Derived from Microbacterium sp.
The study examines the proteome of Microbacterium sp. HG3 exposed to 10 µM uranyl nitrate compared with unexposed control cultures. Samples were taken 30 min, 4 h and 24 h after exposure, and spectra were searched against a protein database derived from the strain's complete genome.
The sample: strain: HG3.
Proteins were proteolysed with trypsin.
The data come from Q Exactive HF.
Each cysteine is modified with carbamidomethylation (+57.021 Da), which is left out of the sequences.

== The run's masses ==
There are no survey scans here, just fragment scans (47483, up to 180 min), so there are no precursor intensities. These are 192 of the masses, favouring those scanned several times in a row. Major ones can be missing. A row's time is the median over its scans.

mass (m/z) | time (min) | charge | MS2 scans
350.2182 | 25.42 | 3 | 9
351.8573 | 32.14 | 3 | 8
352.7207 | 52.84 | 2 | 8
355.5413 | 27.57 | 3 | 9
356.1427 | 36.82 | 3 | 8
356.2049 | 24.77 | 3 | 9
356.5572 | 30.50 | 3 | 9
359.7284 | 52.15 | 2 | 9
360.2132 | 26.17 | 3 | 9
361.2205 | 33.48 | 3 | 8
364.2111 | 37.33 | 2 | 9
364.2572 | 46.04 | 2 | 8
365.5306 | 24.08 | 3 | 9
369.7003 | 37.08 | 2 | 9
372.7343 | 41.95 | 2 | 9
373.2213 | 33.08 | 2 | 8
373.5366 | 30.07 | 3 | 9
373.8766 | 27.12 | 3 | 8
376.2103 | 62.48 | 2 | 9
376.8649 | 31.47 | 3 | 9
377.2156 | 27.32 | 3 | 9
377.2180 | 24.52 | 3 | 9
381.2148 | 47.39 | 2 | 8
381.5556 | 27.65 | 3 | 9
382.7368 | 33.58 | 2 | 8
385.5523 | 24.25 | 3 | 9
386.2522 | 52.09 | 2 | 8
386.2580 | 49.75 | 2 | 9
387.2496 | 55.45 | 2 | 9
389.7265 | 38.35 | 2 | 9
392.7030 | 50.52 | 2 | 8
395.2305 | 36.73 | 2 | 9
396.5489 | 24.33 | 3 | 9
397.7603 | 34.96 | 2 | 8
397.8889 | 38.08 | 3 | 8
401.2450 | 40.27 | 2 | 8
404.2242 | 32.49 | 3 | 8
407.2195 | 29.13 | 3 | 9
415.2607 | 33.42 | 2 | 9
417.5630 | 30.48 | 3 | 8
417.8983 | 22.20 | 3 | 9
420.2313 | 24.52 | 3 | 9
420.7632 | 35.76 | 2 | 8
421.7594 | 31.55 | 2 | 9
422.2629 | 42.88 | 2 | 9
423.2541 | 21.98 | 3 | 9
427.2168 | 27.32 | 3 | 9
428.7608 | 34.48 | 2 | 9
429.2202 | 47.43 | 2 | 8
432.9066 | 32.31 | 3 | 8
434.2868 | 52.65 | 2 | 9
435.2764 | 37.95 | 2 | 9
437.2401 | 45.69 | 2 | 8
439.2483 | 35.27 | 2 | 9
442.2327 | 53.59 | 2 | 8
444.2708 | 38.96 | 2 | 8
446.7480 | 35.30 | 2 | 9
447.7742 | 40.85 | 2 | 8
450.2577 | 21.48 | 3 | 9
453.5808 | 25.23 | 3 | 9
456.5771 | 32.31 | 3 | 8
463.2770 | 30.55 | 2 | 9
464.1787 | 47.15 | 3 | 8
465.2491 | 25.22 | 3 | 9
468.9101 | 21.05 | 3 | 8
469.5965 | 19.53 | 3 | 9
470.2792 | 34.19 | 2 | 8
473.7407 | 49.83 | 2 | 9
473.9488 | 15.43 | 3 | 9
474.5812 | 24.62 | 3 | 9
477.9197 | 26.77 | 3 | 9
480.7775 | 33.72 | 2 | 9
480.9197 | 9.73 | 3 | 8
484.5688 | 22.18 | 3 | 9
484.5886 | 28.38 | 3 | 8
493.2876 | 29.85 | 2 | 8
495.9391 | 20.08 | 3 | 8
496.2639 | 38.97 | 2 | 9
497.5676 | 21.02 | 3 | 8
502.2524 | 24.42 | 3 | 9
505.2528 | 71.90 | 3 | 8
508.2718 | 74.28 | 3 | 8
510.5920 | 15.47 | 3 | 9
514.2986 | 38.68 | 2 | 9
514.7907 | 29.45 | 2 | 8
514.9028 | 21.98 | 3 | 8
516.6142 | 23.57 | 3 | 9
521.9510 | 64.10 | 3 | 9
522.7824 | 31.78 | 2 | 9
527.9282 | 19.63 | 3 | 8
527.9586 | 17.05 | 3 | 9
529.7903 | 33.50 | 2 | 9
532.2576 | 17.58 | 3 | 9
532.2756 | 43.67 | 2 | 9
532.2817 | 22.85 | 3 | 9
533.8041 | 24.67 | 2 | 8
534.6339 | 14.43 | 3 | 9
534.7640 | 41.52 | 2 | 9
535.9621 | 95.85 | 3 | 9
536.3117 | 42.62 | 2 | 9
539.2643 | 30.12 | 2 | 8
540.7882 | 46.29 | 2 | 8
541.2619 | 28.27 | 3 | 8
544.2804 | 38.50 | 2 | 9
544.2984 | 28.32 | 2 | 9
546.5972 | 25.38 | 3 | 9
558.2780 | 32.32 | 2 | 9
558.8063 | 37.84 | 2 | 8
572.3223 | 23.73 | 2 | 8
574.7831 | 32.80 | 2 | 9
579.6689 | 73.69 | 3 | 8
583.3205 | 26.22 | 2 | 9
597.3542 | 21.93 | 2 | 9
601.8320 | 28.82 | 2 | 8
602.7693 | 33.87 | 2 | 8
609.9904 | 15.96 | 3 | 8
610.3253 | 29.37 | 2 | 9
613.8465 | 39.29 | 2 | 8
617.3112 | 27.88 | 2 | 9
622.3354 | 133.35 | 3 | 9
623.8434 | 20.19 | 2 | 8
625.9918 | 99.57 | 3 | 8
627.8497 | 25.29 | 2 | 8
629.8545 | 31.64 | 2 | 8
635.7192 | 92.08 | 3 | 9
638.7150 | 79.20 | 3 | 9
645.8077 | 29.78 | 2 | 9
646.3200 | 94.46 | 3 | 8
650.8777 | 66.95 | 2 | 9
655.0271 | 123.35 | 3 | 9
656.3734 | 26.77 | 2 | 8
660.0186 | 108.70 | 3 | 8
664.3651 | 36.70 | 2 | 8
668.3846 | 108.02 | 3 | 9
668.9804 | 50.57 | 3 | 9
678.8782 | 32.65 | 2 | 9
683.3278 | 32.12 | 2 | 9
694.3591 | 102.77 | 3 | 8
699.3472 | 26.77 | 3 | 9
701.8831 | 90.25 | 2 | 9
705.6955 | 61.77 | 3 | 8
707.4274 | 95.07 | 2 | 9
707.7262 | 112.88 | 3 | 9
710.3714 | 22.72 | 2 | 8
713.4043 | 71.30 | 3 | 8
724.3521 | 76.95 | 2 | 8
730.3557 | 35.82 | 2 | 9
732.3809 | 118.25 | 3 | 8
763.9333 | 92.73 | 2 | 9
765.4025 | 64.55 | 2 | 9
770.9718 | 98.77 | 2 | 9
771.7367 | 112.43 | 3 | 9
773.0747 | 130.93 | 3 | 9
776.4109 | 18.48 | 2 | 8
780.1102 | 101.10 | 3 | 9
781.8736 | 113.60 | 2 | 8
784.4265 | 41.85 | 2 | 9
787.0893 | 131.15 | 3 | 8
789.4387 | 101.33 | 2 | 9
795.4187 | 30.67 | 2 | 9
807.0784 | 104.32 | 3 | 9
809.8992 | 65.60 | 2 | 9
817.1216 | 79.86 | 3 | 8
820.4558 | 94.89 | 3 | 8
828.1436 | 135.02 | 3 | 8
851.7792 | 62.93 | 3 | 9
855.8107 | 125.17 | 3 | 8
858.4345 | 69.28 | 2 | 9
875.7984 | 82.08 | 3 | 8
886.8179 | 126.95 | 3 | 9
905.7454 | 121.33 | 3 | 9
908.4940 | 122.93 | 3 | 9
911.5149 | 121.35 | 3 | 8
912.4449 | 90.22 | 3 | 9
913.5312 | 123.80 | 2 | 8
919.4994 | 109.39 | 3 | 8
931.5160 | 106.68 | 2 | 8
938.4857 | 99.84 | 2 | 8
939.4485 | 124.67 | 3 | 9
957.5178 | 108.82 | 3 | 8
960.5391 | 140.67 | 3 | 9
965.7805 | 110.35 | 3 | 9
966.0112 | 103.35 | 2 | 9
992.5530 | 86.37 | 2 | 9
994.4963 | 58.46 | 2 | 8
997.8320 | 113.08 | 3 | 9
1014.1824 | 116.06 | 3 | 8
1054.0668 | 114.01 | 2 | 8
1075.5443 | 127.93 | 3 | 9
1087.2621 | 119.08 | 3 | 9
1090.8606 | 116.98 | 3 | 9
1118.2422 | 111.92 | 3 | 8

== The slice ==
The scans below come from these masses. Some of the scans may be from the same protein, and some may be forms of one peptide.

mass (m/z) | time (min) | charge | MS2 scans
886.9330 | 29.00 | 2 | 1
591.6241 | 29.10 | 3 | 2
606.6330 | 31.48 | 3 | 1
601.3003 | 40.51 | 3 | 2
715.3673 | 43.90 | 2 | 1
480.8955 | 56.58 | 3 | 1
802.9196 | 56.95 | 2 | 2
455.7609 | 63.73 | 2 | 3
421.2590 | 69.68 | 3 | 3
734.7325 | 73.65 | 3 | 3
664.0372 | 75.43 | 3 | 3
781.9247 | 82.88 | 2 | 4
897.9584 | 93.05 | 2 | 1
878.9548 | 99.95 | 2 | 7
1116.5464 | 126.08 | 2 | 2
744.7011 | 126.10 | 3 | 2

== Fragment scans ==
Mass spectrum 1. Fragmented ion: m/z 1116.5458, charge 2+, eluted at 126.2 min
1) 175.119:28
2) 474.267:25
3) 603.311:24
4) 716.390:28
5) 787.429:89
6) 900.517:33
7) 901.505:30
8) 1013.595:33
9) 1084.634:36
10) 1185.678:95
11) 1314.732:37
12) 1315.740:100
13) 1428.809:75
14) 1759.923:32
Match: ESGAEDSELETALLAIEAVER (0.99)
Fragment annotation:
y1 175.119
y4 474.267
y5 603.311
y6 716.390
y7 787.429
y8 900.517
y9 1013.595
y10 1084.634
y11 1185.678
y12 1314.732

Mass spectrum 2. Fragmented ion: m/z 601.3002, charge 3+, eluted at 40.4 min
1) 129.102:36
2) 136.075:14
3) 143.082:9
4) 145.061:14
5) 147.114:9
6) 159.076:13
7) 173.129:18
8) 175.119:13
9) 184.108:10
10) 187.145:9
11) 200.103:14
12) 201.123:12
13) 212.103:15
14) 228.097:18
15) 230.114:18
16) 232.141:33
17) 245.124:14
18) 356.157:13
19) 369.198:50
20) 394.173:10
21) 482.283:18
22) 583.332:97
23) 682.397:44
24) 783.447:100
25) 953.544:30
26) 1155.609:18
Match: SGTQMAASDGLTVTLHGR (0.99)
Fragment annotation:
int. AA 143.082
b2 145.061
int. GT 159.076
int. TV-CO 173.129
y1 175.119
int. TV 201.123
int. TQ-H2O 212.103
b3-H2O 228.097
int. TQ 230.114
y2 232.141
b4-H2O 356.157
y3 369.198
y4 482.283
y5 583.332
y6 682.397
y7 783.447
y9 953.544
y11 1155.609

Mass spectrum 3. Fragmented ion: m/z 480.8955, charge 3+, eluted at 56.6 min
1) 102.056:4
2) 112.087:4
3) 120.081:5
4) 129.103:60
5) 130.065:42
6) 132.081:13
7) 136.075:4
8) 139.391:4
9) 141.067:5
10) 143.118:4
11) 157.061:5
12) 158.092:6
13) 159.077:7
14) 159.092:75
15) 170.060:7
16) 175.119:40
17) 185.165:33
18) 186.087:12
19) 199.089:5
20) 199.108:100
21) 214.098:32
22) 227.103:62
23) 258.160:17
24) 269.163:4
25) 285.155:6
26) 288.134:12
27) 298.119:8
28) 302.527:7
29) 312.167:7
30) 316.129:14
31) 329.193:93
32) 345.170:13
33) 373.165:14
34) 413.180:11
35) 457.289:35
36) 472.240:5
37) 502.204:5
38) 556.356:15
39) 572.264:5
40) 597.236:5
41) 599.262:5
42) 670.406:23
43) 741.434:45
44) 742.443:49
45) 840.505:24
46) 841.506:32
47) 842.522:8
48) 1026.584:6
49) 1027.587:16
Match: no peptide assigned

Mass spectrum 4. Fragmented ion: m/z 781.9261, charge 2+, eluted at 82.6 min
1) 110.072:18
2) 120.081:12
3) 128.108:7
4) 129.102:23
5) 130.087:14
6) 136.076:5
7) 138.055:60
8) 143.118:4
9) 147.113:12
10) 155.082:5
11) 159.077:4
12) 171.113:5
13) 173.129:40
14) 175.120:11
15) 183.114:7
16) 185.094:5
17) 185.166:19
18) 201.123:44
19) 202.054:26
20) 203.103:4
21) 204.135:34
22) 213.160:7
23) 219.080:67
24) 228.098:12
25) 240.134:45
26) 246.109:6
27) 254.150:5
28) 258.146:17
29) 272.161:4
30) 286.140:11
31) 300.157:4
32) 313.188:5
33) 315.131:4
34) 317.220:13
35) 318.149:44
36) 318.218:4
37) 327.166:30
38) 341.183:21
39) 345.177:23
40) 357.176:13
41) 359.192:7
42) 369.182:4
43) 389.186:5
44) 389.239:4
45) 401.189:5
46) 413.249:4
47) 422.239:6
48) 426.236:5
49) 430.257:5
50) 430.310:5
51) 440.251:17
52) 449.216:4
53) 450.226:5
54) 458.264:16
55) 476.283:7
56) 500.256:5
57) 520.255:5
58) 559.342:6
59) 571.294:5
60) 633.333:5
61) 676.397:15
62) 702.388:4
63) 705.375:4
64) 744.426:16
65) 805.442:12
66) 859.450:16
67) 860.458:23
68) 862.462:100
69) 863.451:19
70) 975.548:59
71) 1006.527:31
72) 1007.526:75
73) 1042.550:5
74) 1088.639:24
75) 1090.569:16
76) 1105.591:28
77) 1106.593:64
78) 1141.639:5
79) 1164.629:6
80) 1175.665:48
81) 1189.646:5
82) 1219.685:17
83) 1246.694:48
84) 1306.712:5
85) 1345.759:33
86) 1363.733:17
Match: VTGSIVFDGQELLGK (0.99)
Fragment annotation:
Imm-F 120.081
y1-H2O 129.102
y1-NH3 130.087
y1 147.113
a2 173.129
b2-H2O 183.114
b2 201.123
y2 204.135
int. TGS-H2O 228.098
b3-H2O 240.134
int. TGS 246.109
b3 258.146
int. GQE 315.131
y3 317.220
b4-H2O 327.166
b4 345.177
int. TGSI 359.192
y4 430.310
b5-H2O 440.251
b5 458.264
y5 559.342
y7 744.426
y8 859.450
y9 1006.527
y10 1105.591
Probable second peptide in the scan: AM(+15.99)VASLLGETVSTLR/2 at m/z 782.42, with y1 175.120, b2 219.080, b3 318.149, b4 389.186, y4 476.283, y6 676.397, b7 702.388, y7 805.442, y8 862.462, y9 975.548, y10 1088.639, y11 1175.665

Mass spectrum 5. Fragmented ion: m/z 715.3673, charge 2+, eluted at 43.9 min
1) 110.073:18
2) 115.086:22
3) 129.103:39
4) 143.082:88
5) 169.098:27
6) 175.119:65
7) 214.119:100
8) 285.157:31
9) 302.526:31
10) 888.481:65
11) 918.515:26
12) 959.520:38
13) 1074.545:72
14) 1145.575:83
Match: AAAAADASGVEIIDR (0.99)
Fragment annotation:
a2 115.086
b2 143.082
y1 175.119
b3 214.119
b4 285.157
y8 888.481
y9 959.520
y10 1074.545
y11 1145.575

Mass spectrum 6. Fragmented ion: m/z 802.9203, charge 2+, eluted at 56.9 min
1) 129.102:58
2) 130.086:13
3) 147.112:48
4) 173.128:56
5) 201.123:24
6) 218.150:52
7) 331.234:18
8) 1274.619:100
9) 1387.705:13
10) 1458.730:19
Match: TVMSGRGDELLDLAK (0.90)
Fragment annotation:
y1-H2O 129.102
y1-NH3 130.086
y1 147.112
a2 173.128
b2 201.123
y2 218.150
y3 331.234
b12 1274.619
b13 1387.705
b14 1458.730

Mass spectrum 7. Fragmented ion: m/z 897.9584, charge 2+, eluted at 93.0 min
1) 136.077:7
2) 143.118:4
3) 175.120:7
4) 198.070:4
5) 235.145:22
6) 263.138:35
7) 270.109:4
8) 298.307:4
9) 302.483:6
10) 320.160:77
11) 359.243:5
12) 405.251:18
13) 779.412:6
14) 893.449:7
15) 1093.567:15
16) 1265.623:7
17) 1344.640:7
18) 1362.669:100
Match: VYGIPGDSLNGFTDALR (0.50) / VYGLPGDSLNGFTDALR (0.50)
Mass alone cannot separate the I and L versions.
Fragment annotation for the first candidate:
Imm-Y 136.077
y1 175.120
a2 235.145
b2 263.138
int. PGD 270.109
b3 320.160
y3 359.243
y7 779.412
y8 893.449
y10 1093.567
y12 1265.623
y13-H2O 1344.640
y13 1362.669

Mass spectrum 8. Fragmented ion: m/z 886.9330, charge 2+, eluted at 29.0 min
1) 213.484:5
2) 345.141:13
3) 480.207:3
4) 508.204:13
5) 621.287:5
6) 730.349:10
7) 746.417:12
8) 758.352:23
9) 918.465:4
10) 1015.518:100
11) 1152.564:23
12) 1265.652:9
Match: TNEYLHPGDVAAQTTR (0.90)
Fragment annotation:
b3 345.141
a4 480.207
b4 508.204
b5 621.287
a6 730.349
y7 746.417
b6 758.352
y9 918.465
y10 1015.518
y12 1265.652

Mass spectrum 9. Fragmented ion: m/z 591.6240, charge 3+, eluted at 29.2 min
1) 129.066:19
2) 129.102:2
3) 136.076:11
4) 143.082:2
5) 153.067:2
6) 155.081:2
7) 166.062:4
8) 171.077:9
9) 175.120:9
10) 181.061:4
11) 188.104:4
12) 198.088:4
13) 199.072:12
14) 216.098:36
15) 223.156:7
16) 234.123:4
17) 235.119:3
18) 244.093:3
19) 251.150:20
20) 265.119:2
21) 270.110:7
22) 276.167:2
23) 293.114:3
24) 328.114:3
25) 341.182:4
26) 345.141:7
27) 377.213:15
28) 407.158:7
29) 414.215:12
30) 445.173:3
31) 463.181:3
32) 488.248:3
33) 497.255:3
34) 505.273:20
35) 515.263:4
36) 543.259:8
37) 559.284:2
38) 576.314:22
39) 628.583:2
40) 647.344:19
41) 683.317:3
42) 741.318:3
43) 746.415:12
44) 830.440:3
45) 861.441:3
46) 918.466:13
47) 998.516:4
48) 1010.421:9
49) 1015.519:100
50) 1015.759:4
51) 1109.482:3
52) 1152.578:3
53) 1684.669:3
Same neutral mass as scan 8, in a different charge state and at about the same time. Shared peaks include that scan's b3, y7, y9 and y10.
Match: TNEYLHPGDVAAQTTR (0.99)
Fragment annotation:
Imm-Y 136.076
int. AA 143.082
int. PG 155.081
y1 175.120
a2 188.104
b2-H2O 198.088
b2-NH3 199.072
b2 216.098
int. LH-CO 223.156
int. HP 235.119
int. NE 244.093
int. LH 251.150
int. EY-CO 265.119
int. PGD 270.110
y2 276.167
int. EY 293.114
b3-NH3 328.114
b3 345.141
y3 377.213
int. NEY 407.158
int. YLH 414.215
y4-NH3 488.248
y4 505.273
int. EYLH 543.259
y5-NH3 559.284
y5 576.314
y6 647.344
b6-NH3 741.318
y7 746.415
y8 861.441
y9 918.466
b9-NH3 1010.421
y10 1015.519
b10-NH3 1109.482
y11 1152.578

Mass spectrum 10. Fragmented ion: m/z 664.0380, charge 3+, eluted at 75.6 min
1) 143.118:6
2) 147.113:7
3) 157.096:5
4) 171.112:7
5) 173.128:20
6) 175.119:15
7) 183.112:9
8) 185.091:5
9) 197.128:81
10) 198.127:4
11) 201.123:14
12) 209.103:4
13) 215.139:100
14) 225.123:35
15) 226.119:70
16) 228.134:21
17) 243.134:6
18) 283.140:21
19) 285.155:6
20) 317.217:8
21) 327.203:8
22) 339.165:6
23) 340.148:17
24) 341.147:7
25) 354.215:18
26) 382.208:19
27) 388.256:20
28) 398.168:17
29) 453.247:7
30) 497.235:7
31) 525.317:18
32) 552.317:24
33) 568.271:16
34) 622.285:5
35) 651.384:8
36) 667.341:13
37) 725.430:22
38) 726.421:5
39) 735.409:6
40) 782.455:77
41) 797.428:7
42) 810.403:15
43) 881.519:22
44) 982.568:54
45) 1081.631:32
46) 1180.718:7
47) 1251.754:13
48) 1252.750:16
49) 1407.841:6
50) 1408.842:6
Match: EIDPQGVAVVTVGSIHAGLK (0.99)
Fragment annotation:
int. VA-CO 143.118
y1 147.113
int. GV 157.096
int. VA 171.112
int. VT-CO 173.128
int. VT-H2O 183.112
int. VT 201.123
int. HA 209.103
a2 215.139
b2-H2O 225.123
int. PQ 226.119
int. GVA 228.134
b2 243.134
int. PQG 283.140
int. QGV 285.155
y3 317.217
int. GVAV 327.203
b3-H2O 340.148
int. DPQ 341.147
y7-H2O++ 354.215
int. PQGV 382.208
y4 388.256
int. DPQG 398.168
int. PQGVA 453.247
y5 525.317
int. PQGVAV 552.317
b6-H2O 622.285
y7 725.430
y8 782.455
b8 810.403
y9 881.519
y10 982.568
y11 1081.631
y12 1180.718
y13 1251.754
y13 isotope 1252.750
y15 1407.841
y15 isotope 1408.842

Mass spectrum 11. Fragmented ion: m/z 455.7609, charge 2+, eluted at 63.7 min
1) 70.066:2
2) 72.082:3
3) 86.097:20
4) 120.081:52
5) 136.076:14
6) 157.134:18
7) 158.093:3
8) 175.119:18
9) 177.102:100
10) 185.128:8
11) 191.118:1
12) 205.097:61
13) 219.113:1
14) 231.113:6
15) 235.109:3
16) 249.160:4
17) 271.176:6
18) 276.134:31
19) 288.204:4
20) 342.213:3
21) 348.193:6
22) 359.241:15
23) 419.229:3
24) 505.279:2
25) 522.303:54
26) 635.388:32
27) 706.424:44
Match: GFALYAIR (0.99)
Fragment annotation:
Imm-L/I 86.097
Imm-F 120.081
Imm-Y 136.076
int. AL-CO 157.134
y1-NH3 158.093
y1 175.119
a2 177.102
int. AL 185.128
int. FA-CO 191.118
b2 205.097
int. FA 219.113
int. YA 235.109
y2-NH3 271.176
b3 276.134
y2 288.204
y3-NH3 342.213
int. ALY 348.193
y3 359.241
int. ALYA 419.229
y4-NH3 505.279
y4 522.303
y5 635.388
y6 706.424

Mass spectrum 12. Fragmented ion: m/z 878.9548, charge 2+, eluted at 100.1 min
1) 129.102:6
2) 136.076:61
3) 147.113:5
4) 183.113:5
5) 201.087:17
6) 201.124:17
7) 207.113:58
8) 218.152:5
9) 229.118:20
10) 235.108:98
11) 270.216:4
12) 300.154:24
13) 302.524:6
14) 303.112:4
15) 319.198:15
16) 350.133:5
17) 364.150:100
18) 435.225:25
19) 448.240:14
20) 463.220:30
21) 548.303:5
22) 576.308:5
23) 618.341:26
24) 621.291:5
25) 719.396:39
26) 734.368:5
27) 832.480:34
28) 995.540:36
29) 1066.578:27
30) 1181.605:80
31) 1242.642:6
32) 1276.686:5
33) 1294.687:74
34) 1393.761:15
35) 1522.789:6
Match: YAEVIDAYLTGLETAK (0.99)
Fragment annotation:
y1-H2O 129.102
Imm-Y 136.076
y1 147.113
int. AE 201.087
y2-NH3 201.124
a2 207.113
y2 218.152
int. EV 229.118
b2 235.108
int. AEV 300.154
y3 319.198
int. DAY 350.133
b3 364.150
a4 435.225
y4 448.240
b4 463.220
b5 576.308
y6 618.341
y7 719.396
y8 832.480
y9 995.540
y10 1066.578
y11 1181.605
y12-H2O 1276.686
y12 1294.687
y13 1393.761
y14 1522.789

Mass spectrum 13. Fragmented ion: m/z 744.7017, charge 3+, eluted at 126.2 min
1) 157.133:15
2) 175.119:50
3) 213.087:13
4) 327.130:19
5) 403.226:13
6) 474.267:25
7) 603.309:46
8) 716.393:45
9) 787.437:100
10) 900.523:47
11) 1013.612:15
Same neutral mass as scan 1, in a different charge state and at about the same time. Recurring here: that scan's y1, y4, y5, y6, y7, y8 and y9.
Match: ESGAEDSELETALLAIEAVER (0.90)
Fragment annotation:
y1 175.119
b4-H2O 327.130
y3 403.226
y4 474.267
y5 603.309
y6 716.393
y7 787.437
y8 900.523
y9 1013.612

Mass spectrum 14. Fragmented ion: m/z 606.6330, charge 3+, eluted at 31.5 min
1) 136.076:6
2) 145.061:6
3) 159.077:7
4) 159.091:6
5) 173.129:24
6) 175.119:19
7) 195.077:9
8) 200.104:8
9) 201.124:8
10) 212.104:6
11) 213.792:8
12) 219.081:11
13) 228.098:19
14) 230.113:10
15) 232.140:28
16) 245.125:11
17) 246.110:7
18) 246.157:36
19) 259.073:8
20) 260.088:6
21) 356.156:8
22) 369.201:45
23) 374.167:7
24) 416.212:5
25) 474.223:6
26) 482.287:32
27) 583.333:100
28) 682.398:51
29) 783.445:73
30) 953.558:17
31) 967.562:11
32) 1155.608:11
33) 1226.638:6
Against scan 2, this peptide measures about 16.00 Da heavier. Recurring here: scan 2's y2, y3, y4, y5, y6, y7, y9 and y11.
Match: SGTQM(+15.99)AASDGLTVTLHGR (0.99)
Fragment annotation:
b2 145.061
int. GT 159.077
int. TV-CO 173.129
y1 175.119
int. TV 201.124
int. TQ-H2O 212.104
int. M(+15.99)A 219.081
b3-H2O 228.098
int. TQ 230.113
y2 232.140
b3 246.110
int. SDG 260.088
b4-H2O 356.156
y3 369.201
b4 374.167
y4 482.287
y5 583.333
y6 682.398
y7 783.445
y9 953.558
y11 1155.608
y12 1226.638

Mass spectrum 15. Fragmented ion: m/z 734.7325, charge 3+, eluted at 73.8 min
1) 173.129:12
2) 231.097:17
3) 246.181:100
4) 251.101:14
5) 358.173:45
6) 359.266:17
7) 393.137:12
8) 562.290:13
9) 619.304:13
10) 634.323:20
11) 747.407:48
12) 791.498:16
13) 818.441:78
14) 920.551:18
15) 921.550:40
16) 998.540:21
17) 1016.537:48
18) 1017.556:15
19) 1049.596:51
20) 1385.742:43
Match: KGGDYLLAPTHEEAFTLLVK (0.99)
Fragment annotation:
y2 246.181
b4 358.173
y3 359.266
b6 634.323
b7 747.407
y7 791.498
b8 818.441
y8 920.551
b10-H2O 998.540
b10 1016.537
y9 1049.596

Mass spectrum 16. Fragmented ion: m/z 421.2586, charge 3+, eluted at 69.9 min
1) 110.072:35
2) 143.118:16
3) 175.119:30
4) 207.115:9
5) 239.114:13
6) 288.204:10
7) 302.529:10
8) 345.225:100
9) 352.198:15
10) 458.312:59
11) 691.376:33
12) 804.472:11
Match: LTHPLELLGIR (0.99)
Fragment annotation:
Imm-H 110.072
y1 175.119
int. TH 239.114
y2 288.204
y3 345.225
b3 352.198
y4 458.312
b6 691.376
b7 804.472

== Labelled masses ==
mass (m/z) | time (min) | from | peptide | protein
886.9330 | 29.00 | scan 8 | TNEYLHPGDVAAQTTR | -
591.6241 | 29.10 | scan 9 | TNEYLHPGDVAAQTTR | -
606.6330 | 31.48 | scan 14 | SGTQM(+15.99)AASDGLTVTLHGR | Amidohydrolase (A0AAJ5VC13)
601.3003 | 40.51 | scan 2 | SGTQMAASDGLTVTLHGR | Amidohydrolase (A0AAJ5VC13)
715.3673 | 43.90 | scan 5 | AAAAADASGVEIIDR | -
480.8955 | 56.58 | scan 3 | unassigned | -
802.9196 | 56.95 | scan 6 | TVMSGRGDELLDLAK | poxB
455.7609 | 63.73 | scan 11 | GFALYAIR | poxB
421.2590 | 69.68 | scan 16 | LTHPLELLGIR | -
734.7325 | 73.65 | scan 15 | KGGDYLLAPTHEEAFTLLVK | -
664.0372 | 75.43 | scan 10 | EIDPQGVAVVTVGSIHAGLK | Amidohydrolase (A0AAJ5VC13)
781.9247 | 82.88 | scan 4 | VTGSIVFDGQELLGK | -
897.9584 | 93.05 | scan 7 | VYGIPGDSLNGFTDALR (I or L uncertain) | poxB
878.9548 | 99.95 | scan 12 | YAEVIDAYLTGLETAK | -
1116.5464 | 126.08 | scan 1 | ESGAEDSELETALLAIEAVER | -
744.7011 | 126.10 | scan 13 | ESGAEDSELETALLAIEAVER | -

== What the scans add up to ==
- Scans 2, 10 and 14: 2 peptides of Amidohydrolase (PWF71_02075, A0AAJ5VC13, Microbacterium maritypicum). These scans cover residues 176-193 and 224-243 of its 404 residues.
- Scans 6, 7 and 11: 3 peptides of Pyruvate dehydrogenase [ubiquinone] (poxB, A0A4Y4B5I4, Microbacterium maritypicum). These scans cover residues 20-36 and 545-567 of its 574 residues.